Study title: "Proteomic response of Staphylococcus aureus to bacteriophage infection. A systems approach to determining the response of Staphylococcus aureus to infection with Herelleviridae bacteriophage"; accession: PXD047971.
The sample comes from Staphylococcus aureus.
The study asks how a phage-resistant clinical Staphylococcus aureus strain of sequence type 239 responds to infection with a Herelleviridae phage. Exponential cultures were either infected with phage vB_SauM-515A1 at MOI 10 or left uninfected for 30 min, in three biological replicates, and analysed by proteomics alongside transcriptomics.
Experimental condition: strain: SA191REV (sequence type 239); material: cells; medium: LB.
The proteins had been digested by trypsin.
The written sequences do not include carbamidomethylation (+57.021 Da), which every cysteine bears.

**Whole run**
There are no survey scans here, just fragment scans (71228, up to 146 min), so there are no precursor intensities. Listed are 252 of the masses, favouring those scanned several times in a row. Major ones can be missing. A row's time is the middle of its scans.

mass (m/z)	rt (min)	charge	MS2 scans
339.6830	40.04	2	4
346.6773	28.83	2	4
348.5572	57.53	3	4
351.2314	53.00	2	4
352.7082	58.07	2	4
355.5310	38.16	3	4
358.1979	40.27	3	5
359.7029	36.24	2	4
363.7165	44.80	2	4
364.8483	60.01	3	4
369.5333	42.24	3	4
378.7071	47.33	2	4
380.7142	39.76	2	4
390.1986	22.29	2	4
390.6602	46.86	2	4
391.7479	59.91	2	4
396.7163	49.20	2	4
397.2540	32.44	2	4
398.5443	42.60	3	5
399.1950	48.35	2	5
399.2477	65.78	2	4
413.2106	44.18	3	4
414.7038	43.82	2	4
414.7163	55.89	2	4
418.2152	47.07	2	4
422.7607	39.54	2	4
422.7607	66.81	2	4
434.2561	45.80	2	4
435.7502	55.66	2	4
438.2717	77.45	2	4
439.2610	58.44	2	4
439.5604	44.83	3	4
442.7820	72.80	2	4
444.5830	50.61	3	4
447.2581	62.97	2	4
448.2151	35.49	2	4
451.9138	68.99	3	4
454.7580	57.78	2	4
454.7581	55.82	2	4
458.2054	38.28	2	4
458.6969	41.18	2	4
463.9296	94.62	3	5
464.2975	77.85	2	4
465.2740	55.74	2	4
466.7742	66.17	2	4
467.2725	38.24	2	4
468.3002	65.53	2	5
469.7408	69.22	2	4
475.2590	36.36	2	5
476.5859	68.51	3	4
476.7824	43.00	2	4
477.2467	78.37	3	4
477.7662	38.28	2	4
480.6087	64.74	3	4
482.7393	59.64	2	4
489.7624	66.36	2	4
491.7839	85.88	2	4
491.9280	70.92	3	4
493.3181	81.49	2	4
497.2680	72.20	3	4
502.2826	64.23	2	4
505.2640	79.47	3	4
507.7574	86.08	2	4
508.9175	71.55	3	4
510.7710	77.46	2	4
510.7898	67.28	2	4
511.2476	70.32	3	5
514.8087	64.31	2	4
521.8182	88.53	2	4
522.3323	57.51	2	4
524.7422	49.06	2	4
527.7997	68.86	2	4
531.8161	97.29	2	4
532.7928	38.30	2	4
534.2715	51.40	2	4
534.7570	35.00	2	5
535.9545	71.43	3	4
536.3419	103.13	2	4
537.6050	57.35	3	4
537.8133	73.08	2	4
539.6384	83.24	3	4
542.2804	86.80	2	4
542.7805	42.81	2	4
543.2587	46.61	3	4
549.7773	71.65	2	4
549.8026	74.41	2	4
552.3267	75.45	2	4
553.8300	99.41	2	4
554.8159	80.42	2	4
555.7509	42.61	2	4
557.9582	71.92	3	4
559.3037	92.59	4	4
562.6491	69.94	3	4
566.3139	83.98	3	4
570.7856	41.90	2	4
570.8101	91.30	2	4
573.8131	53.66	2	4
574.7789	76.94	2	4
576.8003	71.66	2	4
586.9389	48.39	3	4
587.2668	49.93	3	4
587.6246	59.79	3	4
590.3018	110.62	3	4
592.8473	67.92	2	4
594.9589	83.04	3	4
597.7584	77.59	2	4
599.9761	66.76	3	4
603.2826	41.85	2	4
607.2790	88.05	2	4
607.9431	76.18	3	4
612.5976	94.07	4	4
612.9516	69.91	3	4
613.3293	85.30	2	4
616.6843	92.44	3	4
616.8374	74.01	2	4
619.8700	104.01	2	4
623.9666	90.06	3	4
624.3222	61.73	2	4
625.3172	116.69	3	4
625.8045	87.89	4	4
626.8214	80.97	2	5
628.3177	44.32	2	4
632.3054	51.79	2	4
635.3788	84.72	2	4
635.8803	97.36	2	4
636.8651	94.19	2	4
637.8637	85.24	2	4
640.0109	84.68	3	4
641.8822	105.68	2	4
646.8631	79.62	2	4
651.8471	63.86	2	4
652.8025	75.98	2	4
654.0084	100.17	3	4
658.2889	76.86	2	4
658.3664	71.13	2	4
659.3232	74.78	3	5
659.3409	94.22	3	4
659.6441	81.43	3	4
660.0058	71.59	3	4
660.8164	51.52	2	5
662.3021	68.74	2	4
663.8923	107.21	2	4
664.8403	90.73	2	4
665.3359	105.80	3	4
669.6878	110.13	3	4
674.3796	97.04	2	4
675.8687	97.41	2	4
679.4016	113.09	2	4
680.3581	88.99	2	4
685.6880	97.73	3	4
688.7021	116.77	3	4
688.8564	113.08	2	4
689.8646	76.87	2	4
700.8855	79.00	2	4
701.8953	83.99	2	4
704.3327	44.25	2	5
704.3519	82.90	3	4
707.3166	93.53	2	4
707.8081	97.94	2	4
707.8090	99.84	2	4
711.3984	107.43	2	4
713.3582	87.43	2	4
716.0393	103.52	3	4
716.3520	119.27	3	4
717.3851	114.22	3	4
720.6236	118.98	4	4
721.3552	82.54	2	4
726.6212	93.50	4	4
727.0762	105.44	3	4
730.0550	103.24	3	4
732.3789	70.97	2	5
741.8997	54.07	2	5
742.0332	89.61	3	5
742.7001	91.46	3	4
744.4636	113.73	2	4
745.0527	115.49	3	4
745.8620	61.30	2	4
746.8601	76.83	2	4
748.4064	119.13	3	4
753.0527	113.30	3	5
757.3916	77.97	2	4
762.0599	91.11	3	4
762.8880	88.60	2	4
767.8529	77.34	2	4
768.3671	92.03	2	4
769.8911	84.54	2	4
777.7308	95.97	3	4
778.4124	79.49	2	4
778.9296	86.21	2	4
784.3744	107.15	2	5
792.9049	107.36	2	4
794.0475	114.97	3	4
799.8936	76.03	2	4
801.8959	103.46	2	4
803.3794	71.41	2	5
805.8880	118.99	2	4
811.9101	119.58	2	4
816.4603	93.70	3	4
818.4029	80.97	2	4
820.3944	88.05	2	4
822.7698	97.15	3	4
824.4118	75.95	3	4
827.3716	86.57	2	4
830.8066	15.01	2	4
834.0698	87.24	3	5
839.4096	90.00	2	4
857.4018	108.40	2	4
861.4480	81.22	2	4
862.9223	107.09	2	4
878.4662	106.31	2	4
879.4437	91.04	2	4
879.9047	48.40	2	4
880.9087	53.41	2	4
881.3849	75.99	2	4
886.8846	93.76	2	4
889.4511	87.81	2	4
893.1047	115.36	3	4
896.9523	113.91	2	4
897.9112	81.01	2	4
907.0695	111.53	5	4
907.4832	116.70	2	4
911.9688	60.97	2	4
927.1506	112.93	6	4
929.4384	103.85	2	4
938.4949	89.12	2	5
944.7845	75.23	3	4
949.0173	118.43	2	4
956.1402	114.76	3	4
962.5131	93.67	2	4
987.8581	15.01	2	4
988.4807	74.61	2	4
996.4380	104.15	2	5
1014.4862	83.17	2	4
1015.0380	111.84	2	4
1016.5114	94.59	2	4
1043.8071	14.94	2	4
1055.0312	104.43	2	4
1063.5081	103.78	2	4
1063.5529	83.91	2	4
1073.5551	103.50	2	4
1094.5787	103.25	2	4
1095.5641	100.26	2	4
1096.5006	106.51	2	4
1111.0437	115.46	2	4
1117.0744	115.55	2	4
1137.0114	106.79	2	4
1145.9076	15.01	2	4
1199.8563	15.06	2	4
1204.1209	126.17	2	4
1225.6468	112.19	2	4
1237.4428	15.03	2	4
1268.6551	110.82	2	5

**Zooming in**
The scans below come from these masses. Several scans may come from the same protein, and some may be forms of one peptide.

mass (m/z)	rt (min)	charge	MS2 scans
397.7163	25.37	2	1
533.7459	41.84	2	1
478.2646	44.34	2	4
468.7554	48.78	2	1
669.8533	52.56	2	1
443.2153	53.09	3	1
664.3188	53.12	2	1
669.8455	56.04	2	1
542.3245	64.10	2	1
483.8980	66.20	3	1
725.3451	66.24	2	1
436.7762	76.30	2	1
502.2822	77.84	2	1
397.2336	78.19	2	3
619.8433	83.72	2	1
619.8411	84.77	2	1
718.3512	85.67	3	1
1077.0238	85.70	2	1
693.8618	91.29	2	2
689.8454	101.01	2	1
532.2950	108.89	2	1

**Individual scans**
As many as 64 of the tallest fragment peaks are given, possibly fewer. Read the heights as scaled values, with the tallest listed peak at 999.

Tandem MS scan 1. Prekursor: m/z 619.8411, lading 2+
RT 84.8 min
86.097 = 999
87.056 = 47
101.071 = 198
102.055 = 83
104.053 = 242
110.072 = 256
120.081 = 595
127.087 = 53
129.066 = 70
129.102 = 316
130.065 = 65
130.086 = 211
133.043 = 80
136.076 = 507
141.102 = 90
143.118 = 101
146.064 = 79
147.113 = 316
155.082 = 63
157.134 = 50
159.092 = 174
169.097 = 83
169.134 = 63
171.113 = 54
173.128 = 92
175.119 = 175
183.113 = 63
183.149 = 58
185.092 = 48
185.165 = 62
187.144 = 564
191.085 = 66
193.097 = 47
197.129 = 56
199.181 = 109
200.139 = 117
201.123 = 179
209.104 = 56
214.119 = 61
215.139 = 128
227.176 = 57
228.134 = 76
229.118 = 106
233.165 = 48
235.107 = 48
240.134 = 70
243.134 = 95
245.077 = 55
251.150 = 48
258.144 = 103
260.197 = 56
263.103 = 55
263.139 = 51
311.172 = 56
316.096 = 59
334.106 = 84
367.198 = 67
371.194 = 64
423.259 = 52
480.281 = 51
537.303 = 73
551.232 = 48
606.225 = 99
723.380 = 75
Top candidate: TITTVWGLGYK - 85%
Protein: Response regulator SaeR (saeR, Q99VR7)
Peak identities: immonium L/I at 86.097, y1-H2O+ at 129.102, y1-NH3+ at 130.086, immonium Y at 136.076, y1+ at 147.113, immonium W at 159.092, a2+ at 187.144, b2-H2O+ at 197.129, b2+ at 215.139, internal GLG at 228.134, y3+ at 367.198, y4+ at 480.281, y5+ at 537.303, y6+ at 723.380

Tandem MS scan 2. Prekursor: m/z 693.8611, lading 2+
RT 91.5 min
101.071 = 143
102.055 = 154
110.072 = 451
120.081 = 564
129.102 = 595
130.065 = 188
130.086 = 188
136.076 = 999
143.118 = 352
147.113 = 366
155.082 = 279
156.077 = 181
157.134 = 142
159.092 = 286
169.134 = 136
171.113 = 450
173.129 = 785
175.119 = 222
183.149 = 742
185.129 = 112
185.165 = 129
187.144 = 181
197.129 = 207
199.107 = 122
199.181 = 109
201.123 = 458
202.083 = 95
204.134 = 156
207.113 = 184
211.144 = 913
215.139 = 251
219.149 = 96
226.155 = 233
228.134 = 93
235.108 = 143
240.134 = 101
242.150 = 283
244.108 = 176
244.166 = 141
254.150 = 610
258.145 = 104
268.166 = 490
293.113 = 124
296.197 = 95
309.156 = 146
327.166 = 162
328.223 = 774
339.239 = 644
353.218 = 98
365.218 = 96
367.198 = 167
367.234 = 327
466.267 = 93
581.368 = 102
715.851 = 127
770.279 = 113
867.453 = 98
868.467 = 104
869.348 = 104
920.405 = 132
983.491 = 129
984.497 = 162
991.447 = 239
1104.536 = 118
Top candidate: not identified

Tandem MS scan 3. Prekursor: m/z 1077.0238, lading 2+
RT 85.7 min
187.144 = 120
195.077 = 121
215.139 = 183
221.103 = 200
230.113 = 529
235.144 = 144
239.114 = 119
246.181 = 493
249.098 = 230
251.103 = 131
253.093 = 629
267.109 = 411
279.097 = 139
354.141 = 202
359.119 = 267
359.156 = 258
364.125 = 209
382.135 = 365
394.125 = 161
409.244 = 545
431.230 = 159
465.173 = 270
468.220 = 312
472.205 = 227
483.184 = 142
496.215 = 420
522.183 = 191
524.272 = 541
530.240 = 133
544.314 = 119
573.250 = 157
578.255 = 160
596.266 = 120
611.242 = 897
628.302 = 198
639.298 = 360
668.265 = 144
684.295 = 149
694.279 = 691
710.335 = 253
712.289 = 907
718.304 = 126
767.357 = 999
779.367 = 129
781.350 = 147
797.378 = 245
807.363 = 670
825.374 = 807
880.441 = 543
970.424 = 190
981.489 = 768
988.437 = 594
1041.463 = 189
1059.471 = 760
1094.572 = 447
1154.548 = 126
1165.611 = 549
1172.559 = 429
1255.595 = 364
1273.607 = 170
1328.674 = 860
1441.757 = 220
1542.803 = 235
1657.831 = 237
Top candidate: TQEHDTIYALTLGADDYVK - 99%
Protein: Response regulator SaeR (saeR, Q99VR7)
Peak identities: internal TI-CO at 187.144, internal TI at 215.139, b2+ at 230.113, internal EH-CO at 239.114, y2+ at 246.181, internal EH-H2O at 249.098, internal DY-CO at 251.103, internal HD at 253.093, internal EH at 267.109, internal DY at 279.097, internal HDT at 354.141, internal GADD at 359.119, b3+ at 359.156, internal EHD-H2O at 364.125, internal EHD at 382.135, internal DDY at 394.125, y3+ at 409.244, a4+ at 468.220, internal EHDT at 483.184, b4+ at 496.215, y4+ at 524.272, b9++ at 530.240, b5+ at 611.242, b11-H2O++ at 628.302, y5+ at 639.298, a6+ at 684.295, b6-H2O+ at 694.279, y6+ at 710.335, b6+ at 712.289, y7+ at 767.357, a7+ at 797.378, b7-H2O+ at 807.363, b7+ at 825.374, y8+ at 880.441, b8-H2O+ at 970.424, y9+ at 981.489, b8+ at 988.437, b9-H2O+ at 1041.463, b9+ at 1059.471, y10+ at 1094.572, b10-H2O+ at 1154.548, y11+ at 1165.611, b10+ at 1172.559, b11-H2O+ at 1255.595, b11+ at 1273.607, y12+ at 1328.674, y13+ at 1441.757, y14+ at 1542.803, y15+ at 1657.831

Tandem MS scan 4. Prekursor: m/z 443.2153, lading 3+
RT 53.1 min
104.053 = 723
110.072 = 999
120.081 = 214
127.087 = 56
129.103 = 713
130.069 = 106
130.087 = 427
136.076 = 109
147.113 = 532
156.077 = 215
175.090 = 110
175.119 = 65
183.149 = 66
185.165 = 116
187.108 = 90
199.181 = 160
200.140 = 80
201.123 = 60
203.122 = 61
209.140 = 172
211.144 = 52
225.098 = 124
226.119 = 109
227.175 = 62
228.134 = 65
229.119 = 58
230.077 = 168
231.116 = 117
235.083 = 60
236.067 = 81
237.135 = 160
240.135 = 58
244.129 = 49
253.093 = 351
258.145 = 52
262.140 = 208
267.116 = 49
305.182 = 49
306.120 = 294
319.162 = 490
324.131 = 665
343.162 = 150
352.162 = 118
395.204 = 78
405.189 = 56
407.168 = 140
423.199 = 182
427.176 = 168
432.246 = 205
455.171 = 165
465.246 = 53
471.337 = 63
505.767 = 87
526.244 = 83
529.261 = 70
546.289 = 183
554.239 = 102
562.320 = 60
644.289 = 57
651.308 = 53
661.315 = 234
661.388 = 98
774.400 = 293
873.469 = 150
Top candidate: MADHVIDNLGDK - 99%
Protein: Dephospho-CoA kinase (coaE, P63830)
Peak identities: immonium M at 104.053, immonium H at 110.072, y1-H2O+ at 129.103, y1-NH3+ at 130.087, y1+ at 147.113, a2+ at 175.090, internal NL-CO at 200.140, internal ID-CO at 201.123, internal HV-CO at 209.140, internal DH-CO at 225.098, internal NL at 228.134, internal ID at 229.119, internal DN at 230.077, internal HV at 237.135, y2-H2O+ at 244.129, internal DH at 253.093, y2+ at 262.140, y3+ at 319.162, internal ADH at 324.131, internal IDN at 343.162, internal DHV at 352.162, internal ADHV at 423.199, a4+ at 427.176, y4+ at 432.246, b4+ at 455.171, internal DHVI at 465.246, y9++ at 505.767, a5+ at 526.244, y5-NH3+ at 529.261, y5+ at 546.289, b5+ at 554.239, y6-NH3+ at 644.289, y6+ at 661.315, y7+ at 774.400, y8+ at 873.469

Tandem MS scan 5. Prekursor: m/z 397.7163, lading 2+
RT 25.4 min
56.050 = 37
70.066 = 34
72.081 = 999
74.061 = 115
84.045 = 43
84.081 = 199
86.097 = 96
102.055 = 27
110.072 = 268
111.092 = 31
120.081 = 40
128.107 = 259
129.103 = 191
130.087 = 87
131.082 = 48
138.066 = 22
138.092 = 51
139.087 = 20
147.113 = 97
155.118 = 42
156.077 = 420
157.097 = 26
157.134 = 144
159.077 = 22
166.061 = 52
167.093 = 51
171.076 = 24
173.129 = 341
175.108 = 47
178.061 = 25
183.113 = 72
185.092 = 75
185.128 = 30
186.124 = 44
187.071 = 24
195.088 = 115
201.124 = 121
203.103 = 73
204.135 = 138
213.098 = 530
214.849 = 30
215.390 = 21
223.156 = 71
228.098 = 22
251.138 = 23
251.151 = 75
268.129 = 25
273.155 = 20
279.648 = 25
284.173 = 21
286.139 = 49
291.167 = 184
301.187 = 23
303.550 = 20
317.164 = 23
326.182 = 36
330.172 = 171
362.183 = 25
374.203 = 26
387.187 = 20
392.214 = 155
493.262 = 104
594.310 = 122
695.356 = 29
Top candidate: VTTTTSGK - 99%
Protein: Response regulator SaeR (saeR, Q99VR7)
Peak identities: immonium V at 72.081, immonium T at 74.061, immonium K-NH3 at 84.081, y1-H2O+ at 129.103, y1-NH3+ at 130.087, y1+ at 147.113, a2+ at 173.129, b2-H2O+ at 183.113, y2-H2O+ at 186.124, b2+ at 201.124, y2+ at 204.135, y3-H2O+ at 273.155, y3+ at 291.167, y4-H2O+ at 374.203, y4+ at 392.214, y5+ at 493.262, y6+ at 594.310, y7+ at 695.356

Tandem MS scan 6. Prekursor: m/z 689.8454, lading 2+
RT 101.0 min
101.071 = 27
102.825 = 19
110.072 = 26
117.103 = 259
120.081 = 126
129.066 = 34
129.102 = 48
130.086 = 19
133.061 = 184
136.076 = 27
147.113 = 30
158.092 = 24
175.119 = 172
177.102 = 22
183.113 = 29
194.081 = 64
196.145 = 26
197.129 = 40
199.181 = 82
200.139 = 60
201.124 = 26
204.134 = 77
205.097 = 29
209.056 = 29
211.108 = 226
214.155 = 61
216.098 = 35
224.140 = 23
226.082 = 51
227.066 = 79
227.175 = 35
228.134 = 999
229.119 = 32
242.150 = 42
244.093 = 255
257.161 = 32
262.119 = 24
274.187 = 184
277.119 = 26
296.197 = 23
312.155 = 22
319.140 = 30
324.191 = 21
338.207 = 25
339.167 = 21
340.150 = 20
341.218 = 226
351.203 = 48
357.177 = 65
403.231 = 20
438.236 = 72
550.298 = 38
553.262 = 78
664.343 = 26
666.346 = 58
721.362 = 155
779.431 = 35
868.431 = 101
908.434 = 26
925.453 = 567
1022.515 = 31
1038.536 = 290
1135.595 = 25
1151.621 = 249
Top candidate: DQLNELLDSFGK - 99%
Protein: O-acetyltransferase OatA (oatA, Q99R71)
Peak identities: immonium Q at 101.071, immonium F at 120.081, y1-H2O+ at 129.102, y1-NH3+ at 130.086, y1+ at 147.113, y2+ at 204.134, a2+ at 216.098, b2-H2O+ at 226.082, b2-NH3+ at 227.066, b2+ at 244.093, b3-H2O+ at 339.167, b3-NH3+ at 340.150, y3+ at 351.203, b3+ at 357.177, y4+ at 438.236, y5+ at 553.262, y6+ at 666.346, y7+ at 779.431, y9+ at 1022.515, y10+ at 1135.595
Probably mixed in: VQLIGFGNFEVR [z=2] - y1+ at 175.119, b2+ at 228.134, y2+ at 274.187, b3+ at 341.218, y3+ at 403.231, y4+ at 550.298, y5+ at 664.343, y6+ at 721.362, y7+ at 868.431, y8+ at 925.453, y9+ at 1038.536, y10+ at 1151.621

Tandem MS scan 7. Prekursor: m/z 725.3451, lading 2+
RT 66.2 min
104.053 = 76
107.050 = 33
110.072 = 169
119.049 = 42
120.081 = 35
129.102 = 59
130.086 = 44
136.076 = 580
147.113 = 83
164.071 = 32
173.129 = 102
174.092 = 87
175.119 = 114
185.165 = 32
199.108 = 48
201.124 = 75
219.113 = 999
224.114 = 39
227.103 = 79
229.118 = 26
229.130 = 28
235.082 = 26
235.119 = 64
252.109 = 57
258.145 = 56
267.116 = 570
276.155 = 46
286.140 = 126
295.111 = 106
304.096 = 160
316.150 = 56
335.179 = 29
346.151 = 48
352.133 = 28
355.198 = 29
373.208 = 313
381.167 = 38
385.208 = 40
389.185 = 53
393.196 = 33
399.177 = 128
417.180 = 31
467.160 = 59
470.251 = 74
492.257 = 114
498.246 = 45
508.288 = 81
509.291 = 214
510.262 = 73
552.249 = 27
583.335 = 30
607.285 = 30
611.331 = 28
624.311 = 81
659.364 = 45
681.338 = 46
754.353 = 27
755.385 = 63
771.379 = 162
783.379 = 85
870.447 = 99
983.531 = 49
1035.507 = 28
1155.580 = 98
Top candidate: YMGDLVFNHPEK - 99%
Protein: Dephospho-CoA kinase (coaE, P63830)
Peak identities: immonium M at 104.053, immonium H at 110.072, immonium F at 120.081, y1-H2O+ at 129.102, y1-NH3+ at 130.086, immonium Y at 136.076, y1+ at 147.113, internal PE-CO at 199.108, internal DL-CO at 201.124, internal NH-CO at 224.114, internal PE at 227.103, internal DL at 229.118, internal HP at 235.119, internal NH at 252.109, y2-H2O+ at 258.145, a2+ at 267.116, y2+ at 276.155, internal GDL at 286.140, b2+ at 295.111, internal MGD at 304.096, b3+ at 352.133, y3-H2O+ at 355.198, y3+ at 373.208, internal GDLV at 385.208, internal FNH at 399.177, internal MGDL at 417.180, b4+ at 467.160, y4-H2O+ at 492.257, internal VFNH at 498.246, y4+ at 510.262, y5-NH3+ at 607.285, y5+ at 624.311, y6-NH3+ at 754.353, y6+ at 771.379, y7+ at 870.447, y8+ at 983.531, y10+ at 1155.580

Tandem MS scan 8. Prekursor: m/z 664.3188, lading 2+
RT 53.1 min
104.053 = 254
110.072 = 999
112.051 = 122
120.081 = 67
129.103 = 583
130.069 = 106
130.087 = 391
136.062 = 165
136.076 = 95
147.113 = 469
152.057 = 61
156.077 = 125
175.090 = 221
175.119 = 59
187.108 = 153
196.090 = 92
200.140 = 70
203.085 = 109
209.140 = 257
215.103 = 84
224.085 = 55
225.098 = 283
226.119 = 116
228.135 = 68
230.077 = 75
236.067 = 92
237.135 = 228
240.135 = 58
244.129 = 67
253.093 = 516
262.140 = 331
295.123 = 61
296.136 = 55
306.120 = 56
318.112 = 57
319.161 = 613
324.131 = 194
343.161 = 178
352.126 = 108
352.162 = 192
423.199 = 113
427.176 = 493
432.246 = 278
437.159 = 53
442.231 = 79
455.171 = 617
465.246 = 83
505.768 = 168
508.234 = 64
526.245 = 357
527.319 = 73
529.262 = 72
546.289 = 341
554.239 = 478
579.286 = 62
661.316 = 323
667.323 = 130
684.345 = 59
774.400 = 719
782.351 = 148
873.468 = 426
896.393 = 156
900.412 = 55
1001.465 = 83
Same neutral mass as scan 4, at another charge and at about the same time. Shared peaks include that scan's y2+, y3+, y4+, y5+, y6+, y7+, y8+ and y9++.
Top candidate: MADHVIDNLGDK - 99%
Protein: Dephospho-CoA kinase (coaE, P63830)
Peak identities: immonium M at 104.053, immonium H at 110.072, y1-H2O+ at 129.103, y1-NH3+ at 130.087, y1+ at 147.113, a2+ at 175.090, internal NL-CO at 200.140, b2+ at 203.085, internal HV-CO at 209.140, internal DH-CO at 225.098, internal NL at 228.135, internal DN at 230.077, internal HV at 237.135, y2-H2O+ at 244.129, internal DH at 253.093, y2+ at 262.140, b3+ at 318.112, y3+ at 319.161, internal ADH at 324.131, internal IDN at 343.161, internal DHV at 352.162, internal ADHV at 423.199, a4+ at 427.176, y4+ at 432.246, b4-H2O+ at 437.159, internal VIDN at 442.231, b4+ at 455.171, internal DHVI at 465.246, y9++ at 505.768, a5+ at 526.245, y5-NH3+ at 529.262, y5+ at 546.289, b5+ at 554.239, y6+ at 661.316, b6+ at 667.323, y7+ at 774.400, b7+ at 782.351, y8+ at 873.468, b8+ at 896.393

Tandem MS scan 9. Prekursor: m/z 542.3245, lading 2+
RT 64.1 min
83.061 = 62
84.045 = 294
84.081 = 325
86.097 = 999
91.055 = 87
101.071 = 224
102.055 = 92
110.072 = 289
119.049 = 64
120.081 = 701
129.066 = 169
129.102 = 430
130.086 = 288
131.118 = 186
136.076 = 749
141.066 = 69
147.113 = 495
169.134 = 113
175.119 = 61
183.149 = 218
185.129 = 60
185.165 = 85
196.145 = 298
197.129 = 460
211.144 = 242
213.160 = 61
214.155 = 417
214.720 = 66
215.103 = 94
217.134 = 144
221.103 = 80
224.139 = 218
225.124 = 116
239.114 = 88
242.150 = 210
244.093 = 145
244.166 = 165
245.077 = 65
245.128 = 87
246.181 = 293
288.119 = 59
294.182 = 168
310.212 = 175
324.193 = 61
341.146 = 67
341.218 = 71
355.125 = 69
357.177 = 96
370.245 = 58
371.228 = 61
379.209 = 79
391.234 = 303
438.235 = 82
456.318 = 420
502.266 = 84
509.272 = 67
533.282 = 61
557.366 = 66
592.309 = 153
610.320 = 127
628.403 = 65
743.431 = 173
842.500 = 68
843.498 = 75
Top candidate: QLVDATPIVK - 99%
Protein: O-acetyltransferase OatA (oatA, Q99R71)
Peak identities: immonium Q-NH3 at 84.045, immonium K-NH3 at 84.081, immonium L/I at 86.097, a1+ at 101.071, y1-H2O+ at 129.102, y1-NH3+ at 130.086, y1+ at 147.113, a2+ at 214.155, b2-H2O+ at 224.139, b2-NH3+ at 225.124, b2+ at 242.150, y2+ at 246.181, internal DAT at 288.119, internal PIV at 310.212, b3-NH3+ at 324.193, b3+ at 341.218, b4-H2O+ at 438.235, y4+ at 456.318, b5-H2O+ at 509.272, y5+ at 557.366, b6-H2O+ at 610.320, y6+ at 628.403, y7+ at 743.431, y8+ at 842.500

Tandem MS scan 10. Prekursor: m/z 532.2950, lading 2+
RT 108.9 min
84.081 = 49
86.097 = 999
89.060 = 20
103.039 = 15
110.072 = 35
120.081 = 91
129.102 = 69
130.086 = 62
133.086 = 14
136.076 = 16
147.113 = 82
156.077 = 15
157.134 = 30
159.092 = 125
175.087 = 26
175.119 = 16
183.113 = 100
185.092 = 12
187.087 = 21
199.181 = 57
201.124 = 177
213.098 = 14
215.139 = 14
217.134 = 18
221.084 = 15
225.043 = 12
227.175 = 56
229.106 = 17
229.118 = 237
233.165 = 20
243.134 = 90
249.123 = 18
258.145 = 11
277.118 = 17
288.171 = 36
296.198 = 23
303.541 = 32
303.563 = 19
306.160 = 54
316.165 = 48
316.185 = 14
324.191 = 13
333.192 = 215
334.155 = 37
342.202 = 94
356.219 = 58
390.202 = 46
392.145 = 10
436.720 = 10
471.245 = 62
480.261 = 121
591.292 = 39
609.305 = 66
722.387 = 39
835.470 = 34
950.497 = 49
Top candidate: IDLLEFWK - 99%
Protein: O-acetyltransferase OatA (oatA, Q99R71)
Peak identities: immonium K-NH3 at 84.081, immonium L/I at 86.097, immonium F at 120.081, y1-H2O+ at 129.102, y1-NH3+ at 130.086, y1+ at 147.113, immonium W at 159.092, internal LL-CO at 199.181, a2+ at 201.124, internal LE-CO at 215.139, internal LL at 227.175, b2+ at 229.118, internal LE at 243.134, internal EF-CO at 249.123, internal EF at 277.118, internal FW-CO at 306.160, y2-NH3+ at 316.165, b3-H2O+ at 324.191, y2+ at 333.192, internal FW at 334.155, b3+ at 342.202, internal LLE at 356.219, internal LEF at 390.202, internal DLLE at 471.245, y3+ at 480.261, y4-H2O+ at 591.292, y4+ at 609.305, y5+ at 722.387, y6+ at 835.470, y7+ at 950.497

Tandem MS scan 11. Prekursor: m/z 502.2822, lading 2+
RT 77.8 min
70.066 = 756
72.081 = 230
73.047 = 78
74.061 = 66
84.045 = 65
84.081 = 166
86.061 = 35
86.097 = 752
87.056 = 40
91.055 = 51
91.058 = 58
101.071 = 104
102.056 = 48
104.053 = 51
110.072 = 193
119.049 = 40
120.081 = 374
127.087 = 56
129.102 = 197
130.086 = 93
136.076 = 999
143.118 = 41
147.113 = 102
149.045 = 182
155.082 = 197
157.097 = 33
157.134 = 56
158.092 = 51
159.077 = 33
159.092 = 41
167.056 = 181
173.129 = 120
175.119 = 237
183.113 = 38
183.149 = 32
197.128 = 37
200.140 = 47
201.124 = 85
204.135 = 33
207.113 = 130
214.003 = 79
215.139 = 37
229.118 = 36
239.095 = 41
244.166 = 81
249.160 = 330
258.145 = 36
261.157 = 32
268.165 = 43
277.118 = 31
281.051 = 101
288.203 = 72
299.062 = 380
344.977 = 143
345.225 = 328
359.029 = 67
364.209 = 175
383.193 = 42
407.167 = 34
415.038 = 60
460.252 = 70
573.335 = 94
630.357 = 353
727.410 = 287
Top candidate: YLPGLDGLR - 95%
Protein: O-acetyltransferase OatA (oatA, Q99R71)
Peak identities: immonium P at 70.066, immonium L/I at 86.097, internal PG-CO at 127.087, immonium Y at 136.076, internal PG at 155.082, y1-NH3+ at 158.092, y1+ at 175.119, internal LD-CO at 201.124, internal LD at 229.118, a2+ at 249.160, internal LPG at 268.165, y2+ at 288.203, y3+ at 345.225, y7++ at 364.209, internal PGLD at 383.193, y4+ at 460.252, y5+ at 573.335, y6+ at 630.357, y7+ at 727.410

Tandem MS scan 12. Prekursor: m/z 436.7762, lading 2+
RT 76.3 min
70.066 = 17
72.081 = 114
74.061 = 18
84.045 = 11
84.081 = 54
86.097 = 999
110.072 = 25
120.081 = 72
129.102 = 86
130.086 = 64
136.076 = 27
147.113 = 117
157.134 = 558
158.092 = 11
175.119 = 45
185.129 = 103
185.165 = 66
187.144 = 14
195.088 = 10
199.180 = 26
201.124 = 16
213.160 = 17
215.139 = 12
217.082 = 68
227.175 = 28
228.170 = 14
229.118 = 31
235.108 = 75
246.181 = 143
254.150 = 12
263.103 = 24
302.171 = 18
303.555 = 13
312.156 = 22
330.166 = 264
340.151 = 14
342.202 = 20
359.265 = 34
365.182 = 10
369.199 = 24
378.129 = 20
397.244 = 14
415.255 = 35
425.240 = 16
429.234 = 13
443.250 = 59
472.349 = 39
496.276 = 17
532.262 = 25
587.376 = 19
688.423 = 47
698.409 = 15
Top candidate: ALTDLIVK - 99%
Protein: O-acetyltransferase OatA (oatA, Q99R71)
Peak identities: immonium V at 72.081, immonium T at 74.061, immonium K-NH3 at 84.081, immonium L/I at 86.097, y1-H2O+ at 129.102, y1-NH3+ at 130.086, y1+ at 147.113, a2+ at 157.134, b2+ at 185.129, internal IV-CO at 185.165, internal LT-CO at 187.144, internal LI-CO at 199.180, internal DL-CO at 201.124, internal IV at 213.160, internal LT at 215.139, internal TD at 217.082, internal LI at 227.175, y2-H2O+ at 228.170, internal DL at 229.118, y2+ at 246.181, internal LTD-H2O at 312.156, internal LTD at 330.166, internal DLI at 342.202, y3+ at 359.265, internal LTDL at 443.250, y4+ at 472.349, b5-H2O+ at 496.276, y5+ at 587.376, y6+ at 688.423

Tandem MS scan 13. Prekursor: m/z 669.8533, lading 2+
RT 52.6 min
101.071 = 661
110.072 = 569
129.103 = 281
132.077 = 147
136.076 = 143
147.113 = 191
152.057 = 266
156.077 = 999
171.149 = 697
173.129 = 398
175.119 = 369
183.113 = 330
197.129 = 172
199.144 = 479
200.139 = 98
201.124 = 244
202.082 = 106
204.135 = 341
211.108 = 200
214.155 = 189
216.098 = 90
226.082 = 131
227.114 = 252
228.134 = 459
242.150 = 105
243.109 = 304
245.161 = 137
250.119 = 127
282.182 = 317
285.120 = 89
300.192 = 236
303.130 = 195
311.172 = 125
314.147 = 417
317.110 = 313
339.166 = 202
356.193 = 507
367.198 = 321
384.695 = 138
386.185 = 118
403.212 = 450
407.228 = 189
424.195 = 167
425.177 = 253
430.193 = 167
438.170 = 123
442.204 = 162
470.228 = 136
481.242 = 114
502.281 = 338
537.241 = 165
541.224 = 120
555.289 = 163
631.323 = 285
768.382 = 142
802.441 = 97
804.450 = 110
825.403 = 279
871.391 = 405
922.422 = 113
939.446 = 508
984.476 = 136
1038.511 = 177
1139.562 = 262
Top candidate: VVTVNGHEVPMR via the M+1 peak - 99%
Protein: Response regulator SaeR (saeR, Q99VR7)
Peak identities: immonium H at 110.072, a2+ at 171.149, y1+ at 175.119, b2+ at 199.144, b3-H2O+ at 282.182, b3+ at 300.192, y6++ at 384.695, y3-NH3+ at 386.185, y3+ at 403.212, internal NGHE at 438.170, y8++ at 470.228, y4+ at 502.281, y5+ at 631.323, y6+ at 768.382, y7+ at 825.403, y8-NH3+ at 922.422, y8+ at 939.446, y9+ at 1038.511, y10+ at 1139.562

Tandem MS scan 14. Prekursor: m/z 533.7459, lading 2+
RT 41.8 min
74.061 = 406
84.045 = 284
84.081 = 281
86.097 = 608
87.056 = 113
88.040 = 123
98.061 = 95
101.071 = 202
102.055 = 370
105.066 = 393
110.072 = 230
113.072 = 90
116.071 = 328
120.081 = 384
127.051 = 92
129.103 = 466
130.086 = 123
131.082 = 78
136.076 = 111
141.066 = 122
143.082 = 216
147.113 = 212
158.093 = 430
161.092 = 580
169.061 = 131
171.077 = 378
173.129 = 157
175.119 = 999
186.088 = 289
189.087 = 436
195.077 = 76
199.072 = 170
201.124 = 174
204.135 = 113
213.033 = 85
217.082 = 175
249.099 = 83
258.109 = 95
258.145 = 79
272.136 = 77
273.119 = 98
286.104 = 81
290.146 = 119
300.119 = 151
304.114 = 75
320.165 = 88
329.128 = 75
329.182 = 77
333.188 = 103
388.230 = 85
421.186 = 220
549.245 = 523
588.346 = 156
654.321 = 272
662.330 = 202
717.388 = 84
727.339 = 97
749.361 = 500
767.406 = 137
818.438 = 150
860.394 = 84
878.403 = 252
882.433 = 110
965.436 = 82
Top candidate: TSESIQMDR - 99%
Protein: Dephospho-CoA kinase (coaE, P63830)
Peak identities: a1+ at 74.061, immonium E-H2O at 84.045, immonium L/I at 86.097, immonium D at 88.040, immonium Q at 101.071, immonium E at 102.055, y1-NH3+ at 158.093, a2+ at 161.092, b2-H2O+ at 171.077, internal SI-CO at 173.129, y1+ at 175.119, b2+ at 189.087, internal SE-H2O at 199.072, internal SI at 201.124, internal SE at 217.082, y2-H2O+ at 272.136, y2-NH3+ at 273.119, internal SES-H2O at 286.104, y2+ at 290.146, b3-H2O+ at 300.119, internal SES at 304.114, internal SIQ at 329.182, y3+ at 421.186, y4+ at 549.245, y5+ at 662.330, y6+ at 749.361, y7-H2O+ at 860.394, y7+ at 878.403, y8+ at 965.436

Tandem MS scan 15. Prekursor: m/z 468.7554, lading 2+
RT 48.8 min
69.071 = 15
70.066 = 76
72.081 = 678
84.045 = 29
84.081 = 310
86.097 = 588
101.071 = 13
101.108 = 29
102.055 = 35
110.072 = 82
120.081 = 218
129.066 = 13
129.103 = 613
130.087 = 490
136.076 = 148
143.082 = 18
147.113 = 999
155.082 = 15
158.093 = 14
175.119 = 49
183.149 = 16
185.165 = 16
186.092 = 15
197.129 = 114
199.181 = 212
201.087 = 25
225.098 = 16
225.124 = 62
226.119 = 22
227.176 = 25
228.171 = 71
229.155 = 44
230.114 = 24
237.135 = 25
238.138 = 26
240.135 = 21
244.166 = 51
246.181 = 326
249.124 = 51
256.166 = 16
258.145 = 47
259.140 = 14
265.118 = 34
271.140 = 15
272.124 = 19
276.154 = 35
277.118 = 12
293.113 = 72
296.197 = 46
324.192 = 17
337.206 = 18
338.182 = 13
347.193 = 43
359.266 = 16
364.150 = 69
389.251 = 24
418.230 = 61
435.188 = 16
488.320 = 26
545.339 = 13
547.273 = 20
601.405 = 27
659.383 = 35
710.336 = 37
Top candidate: LIYEAAEK - 99%
Protein: O-acetyltransferase OatA (oatA, Q99R71)
Peak identities: immonium E-H2O at 84.045, immonium K-NH3 at 84.081, immonium L/I at 86.097, immonium K at 101.108, immonium E at 102.055, y1-H2O+ at 129.103, y1-NH3+ at 130.087, immonium Y at 136.076, internal AA at 143.082, y1+ at 147.113, a2+ at 199.181, internal EA at 201.087, b2+ at 227.176, y2-H2O+ at 258.145, internal YE-CO at 265.118, internal EAA at 272.124, y2+ at 276.154, internal YE at 293.113, y3+ at 347.193, internal YEA at 364.150, y4+ at 418.230, internal YEAA at 435.188, y5+ at 547.273, y6+ at 710.336

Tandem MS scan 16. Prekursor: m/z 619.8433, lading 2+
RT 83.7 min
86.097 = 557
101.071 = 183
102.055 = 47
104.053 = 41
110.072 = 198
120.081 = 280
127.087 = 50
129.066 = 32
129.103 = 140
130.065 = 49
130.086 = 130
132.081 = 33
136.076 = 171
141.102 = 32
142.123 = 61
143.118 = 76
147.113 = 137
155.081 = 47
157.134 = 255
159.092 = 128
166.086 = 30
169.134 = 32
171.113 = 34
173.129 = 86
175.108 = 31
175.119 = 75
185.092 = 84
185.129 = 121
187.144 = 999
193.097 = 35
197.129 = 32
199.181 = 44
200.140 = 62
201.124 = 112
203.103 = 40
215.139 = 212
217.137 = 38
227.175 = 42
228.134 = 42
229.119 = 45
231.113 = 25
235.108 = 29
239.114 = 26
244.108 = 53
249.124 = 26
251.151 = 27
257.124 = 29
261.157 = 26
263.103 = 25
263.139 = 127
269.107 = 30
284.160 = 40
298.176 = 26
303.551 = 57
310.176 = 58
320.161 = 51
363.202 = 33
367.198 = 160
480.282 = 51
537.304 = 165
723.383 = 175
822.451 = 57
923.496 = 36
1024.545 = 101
Same precursor as scan 1. Recurring here: that scan's b2+, y1+, y3+, y4+, y5+ and y6+.
Top candidate: TITTVWGLGYK - 99%
Protein: Response regulator SaeR (saeR, Q99VR7)
Peak identities: immonium L/I at 86.097, y1-H2O+ at 129.103, y1-NH3+ at 130.086, immonium Y at 136.076, internal GL-CO at 143.118, y1+ at 147.113, immonium W at 159.092, internal GL at 171.113, internal TV-CO at 173.129, internal TT-CO at 175.108, internal TT-H2O at 185.092, a2+ at 187.144, b2-H2O+ at 197.129, internal TV at 201.124, internal TT at 203.103, b2+ at 215.139, internal GLG at 228.134, internal WG at 244.108, b3-H2O+ at 298.176, y2+ at 310.176, y3+ at 367.198, y4+ at 480.282, y5+ at 537.304, y6+ at 723.383, y7+ at 822.451, y8+ at 923.496, y9+ at 1024.545

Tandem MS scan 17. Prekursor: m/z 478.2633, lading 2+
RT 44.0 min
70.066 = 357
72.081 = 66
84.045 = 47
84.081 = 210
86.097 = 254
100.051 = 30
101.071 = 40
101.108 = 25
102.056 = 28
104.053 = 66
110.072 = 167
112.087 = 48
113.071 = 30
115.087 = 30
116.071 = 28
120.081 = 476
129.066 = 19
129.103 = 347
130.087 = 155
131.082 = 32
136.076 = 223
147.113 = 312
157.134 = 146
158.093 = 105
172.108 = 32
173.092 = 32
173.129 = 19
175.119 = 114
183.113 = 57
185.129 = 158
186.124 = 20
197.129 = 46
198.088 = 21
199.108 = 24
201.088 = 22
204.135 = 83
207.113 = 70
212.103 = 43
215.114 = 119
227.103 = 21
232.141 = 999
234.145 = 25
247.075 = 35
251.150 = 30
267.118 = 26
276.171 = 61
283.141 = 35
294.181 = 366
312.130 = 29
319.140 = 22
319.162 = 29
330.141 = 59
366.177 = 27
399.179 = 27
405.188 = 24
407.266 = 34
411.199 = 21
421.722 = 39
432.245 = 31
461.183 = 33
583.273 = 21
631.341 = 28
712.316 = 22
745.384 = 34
Top candidate: IPNAQIDGK - 99%
Protein: O-acetyltransferase OatA (oatA, Q99R71)
Peak identities: immonium P at 70.066, immonium Q-NH3 at 84.045, immonium K-NH3 at 84.081, immonium L/I at 86.097, immonium Q at 101.071, immonium K at 101.108, y1-H2O+ at 129.103, y1-NH3+ at 130.087, y1+ at 147.113, y2-H2O+ at 186.124, y2+ at 204.135, internal PNA at 283.141, y3+ at 319.162, internal PNAQ at 411.199, y8++ at 421.722, y4+ at 432.245, y6+ at 631.341, y7+ at 745.384

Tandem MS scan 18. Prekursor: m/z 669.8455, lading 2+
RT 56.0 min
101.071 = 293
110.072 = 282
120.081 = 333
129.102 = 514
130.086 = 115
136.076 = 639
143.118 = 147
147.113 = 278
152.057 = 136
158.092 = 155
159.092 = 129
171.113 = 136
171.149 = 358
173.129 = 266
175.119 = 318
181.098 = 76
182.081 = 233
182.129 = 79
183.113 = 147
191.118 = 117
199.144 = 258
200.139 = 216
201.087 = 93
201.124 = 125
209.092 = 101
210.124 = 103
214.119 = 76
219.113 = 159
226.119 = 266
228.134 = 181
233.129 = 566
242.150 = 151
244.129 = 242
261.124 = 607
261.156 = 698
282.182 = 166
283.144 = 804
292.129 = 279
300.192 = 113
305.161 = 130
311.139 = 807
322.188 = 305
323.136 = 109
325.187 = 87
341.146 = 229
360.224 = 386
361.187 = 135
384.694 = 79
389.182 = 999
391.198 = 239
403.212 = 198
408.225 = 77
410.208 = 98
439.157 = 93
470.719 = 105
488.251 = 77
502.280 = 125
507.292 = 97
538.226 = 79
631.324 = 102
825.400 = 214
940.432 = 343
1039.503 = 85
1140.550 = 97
Top candidate: VVTVN(deam)GHEVPMR - 99%
Protein: Response regulator SaeR (saeR, Q99VR7)
Peak identities: immonium H at 110.072, y1-NH3+ at 158.092, a2+ at 171.149, y1+ at 175.119, b2+ at 199.144, b3-H2O+ at 282.182, b3+ at 300.192, y6++ at 384.694, y3+ at 403.212, b8-H2O++ at 410.208, internal N(deam)GHE at 439.157, y8++ at 470.719, y4+ at 502.280, y5+ at 631.324, y7+ at 825.400, y8+ at 940.432, y9+ at 1039.503, y10+ at 1140.550

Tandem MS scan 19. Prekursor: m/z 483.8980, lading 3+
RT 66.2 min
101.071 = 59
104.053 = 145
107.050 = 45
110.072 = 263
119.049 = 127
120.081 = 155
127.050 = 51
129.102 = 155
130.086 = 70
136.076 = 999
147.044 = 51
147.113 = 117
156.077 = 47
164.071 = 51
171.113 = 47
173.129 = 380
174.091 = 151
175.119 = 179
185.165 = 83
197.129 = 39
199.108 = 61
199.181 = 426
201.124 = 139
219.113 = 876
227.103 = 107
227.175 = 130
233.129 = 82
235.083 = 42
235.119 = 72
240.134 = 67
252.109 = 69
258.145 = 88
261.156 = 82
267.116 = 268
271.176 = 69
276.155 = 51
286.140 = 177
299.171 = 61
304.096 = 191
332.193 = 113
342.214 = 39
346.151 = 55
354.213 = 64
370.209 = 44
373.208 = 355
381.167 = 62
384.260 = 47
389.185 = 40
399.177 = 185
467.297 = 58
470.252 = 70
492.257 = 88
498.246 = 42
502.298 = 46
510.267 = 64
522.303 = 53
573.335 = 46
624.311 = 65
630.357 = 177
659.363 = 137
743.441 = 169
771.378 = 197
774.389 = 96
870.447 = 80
Same neutral mass as scan 7, at another charge and at about the same time. Shared peaks include that scan's y1+, y2+, y3+, y4+, y5+, y6+ and y7+.
Top candidate: YMGDLVFNHPEK - 99%
Protein: Dephospho-CoA kinase (coaE, P63830)
Peak identities: immonium M at 104.053, immonium H at 110.072, immonium F at 120.081, y1-H2O+ at 129.102, y1-NH3+ at 130.086, immonium Y at 136.076, y1+ at 147.113, y2-H2O+ at 258.145, a2+ at 267.116, y2+ at 276.155, internal GDL at 286.140, internal MGD at 304.096, y3+ at 373.208, internal FNH at 399.177, y4-H2O+ at 492.257, internal VFNH at 498.246, y4+ at 510.267, y5+ at 624.311, y6+ at 771.378, y7+ at 870.447

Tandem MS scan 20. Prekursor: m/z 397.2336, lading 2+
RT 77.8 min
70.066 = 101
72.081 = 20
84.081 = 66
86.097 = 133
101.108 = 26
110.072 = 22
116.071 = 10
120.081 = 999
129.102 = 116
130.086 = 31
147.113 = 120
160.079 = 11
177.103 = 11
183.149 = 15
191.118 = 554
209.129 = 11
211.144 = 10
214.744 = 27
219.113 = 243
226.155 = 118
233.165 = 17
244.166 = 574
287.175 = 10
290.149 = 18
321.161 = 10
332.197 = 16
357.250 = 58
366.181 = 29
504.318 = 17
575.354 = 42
Top candidate: AFAFLPK - 90%
Protein: O-acetyltransferase OatA (oatA, Q99R71)
Peak identities: immonium P at 70.066, immonium K-NH3 at 84.081, immonium L/I at 86.097, immonium K at 101.108, immonium F at 120.081, y1-H2O+ at 129.102, y1-NH3+ at 130.086, y1+ at 147.113, internal LP-CO at 183.149, a2+ at 191.118, internal LP at 211.144, b2+ at 219.113, y2-H2O+ at 226.155, y2+ at 244.166, b3+ at 290.149, internal AFL at 332.197, y3+ at 357.250, internal FAF at 366.181, y4+ at 504.318, y5+ at 575.354

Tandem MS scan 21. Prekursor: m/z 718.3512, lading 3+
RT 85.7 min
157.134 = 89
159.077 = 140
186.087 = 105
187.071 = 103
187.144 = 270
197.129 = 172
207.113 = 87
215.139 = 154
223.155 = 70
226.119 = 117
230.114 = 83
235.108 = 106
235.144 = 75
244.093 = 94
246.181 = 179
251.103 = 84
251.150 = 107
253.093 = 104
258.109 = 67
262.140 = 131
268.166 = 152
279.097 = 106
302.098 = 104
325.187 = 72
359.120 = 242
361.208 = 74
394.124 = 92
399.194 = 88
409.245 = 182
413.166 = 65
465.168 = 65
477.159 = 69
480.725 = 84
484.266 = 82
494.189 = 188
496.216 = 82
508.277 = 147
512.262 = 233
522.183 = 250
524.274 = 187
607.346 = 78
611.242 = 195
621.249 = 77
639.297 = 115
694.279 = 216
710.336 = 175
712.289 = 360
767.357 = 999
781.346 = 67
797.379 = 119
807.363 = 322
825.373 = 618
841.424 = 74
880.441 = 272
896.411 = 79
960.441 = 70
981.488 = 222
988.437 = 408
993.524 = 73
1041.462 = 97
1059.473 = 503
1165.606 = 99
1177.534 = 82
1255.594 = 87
The same neutral mass as scan 3, at another charge and at about the same time. Recurring here: scan 3's y3+, y4+, y5+, y6+, y7+, y8+, y9+ and y11+.
Top candidate: TQEHDTIYALTLGADDYVK - 99%
Protein: Response regulator SaeR (saeR, Q99VR7)
Peak identities: internal AD-CO at 159.077, internal AD at 187.071, internal TI-CO at 187.144, internal TI-H2O at 197.129, internal YA-CO at 207.113, internal TI at 215.139, b2+ at 230.114, internal YA at 235.108, internal GAD at 244.093, y2+ at 246.181, internal DY-CO at 251.103, internal HD at 253.093, internal QE at 258.109, internal DY at 279.097, internal ADD at 302.098, internal GADD at 359.120, internal DDY at 394.124, y3+ at 409.245, b4+ at 496.216, y4+ at 524.274, b5+ at 611.242, y5+ at 639.297, b6-H2O+ at 694.279, y6+ at 710.336, b6+ at 712.289, y7+ at 767.357, a7+ at 797.379, b7-H2O+ at 807.363, b7+ at 825.373, y8+ at 880.441, a8+ at 960.441, y9+ at 981.488, b8+ at 988.437, b9-H2O+ at 1041.462, b9+ at 1059.473, y11+ at 1165.606, b11-H2O+ at 1255.594

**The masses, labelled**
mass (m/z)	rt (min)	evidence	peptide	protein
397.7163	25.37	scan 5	VTTTTSGK	saeR
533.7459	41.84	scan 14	TSESIQMDR	coaE
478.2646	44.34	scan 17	IPNAQIDGK	oatA
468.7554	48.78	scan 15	LIYEAAEK	oatA
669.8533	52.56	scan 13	VVTVNGHEVPMR via the M+1 peak	saeR
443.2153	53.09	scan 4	MADHVIDNLGDK	coaE
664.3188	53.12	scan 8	MADHVIDNLGDK	coaE
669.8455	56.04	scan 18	VVTVN(deam)GHEVPMR	saeR
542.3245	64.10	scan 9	QLVDATPIVK	oatA
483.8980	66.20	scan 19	YMGDLVFNHPEK	coaE
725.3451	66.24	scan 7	YMGDLVFNHPEK	coaE
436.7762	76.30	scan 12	ALTDLIVK	oatA
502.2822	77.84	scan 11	YLPGLDGLR	oatA
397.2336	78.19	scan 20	AFAFLPK	oatA
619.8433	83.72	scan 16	TITTVWGLGYK	saeR
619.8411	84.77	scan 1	TITTVWGLGYK	saeR
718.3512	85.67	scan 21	TQEHDTIYALTLGADDYVK	saeR
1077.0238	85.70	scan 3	TQEHDTIYALTLGADDYVK	saeR
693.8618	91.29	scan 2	unknown	-
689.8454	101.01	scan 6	DQLNELLDSFGK	oatA
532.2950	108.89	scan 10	IDLLEFWK	oatA

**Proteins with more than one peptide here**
- Scans 1, 3, 5, 13, 16, 18 and 21: 4 peptides of Response regulator SaeR (saeR, Q99VR7). These scans cover residues 28-35, 82-100, 143-154 and 213-223 of its 228 residues.
- Scans 4, 7, 8, 14 and 19: 3 peptides of Dephospho-CoA kinase (coaE, P63830). These scans cover residues 69-80, 134-142 and 170-181 of its 207 residues.
- Scans 6, 9, 10, 11, 12, 15, 17 and 20: 8 peptides of O-acetyltransferase OatA (oatA, Q99R71). These scans cover residues 17-25, 74-81, 367-373, 466-474, 478-487, 513-524, 545-552 and 586-593 of its 603 residues.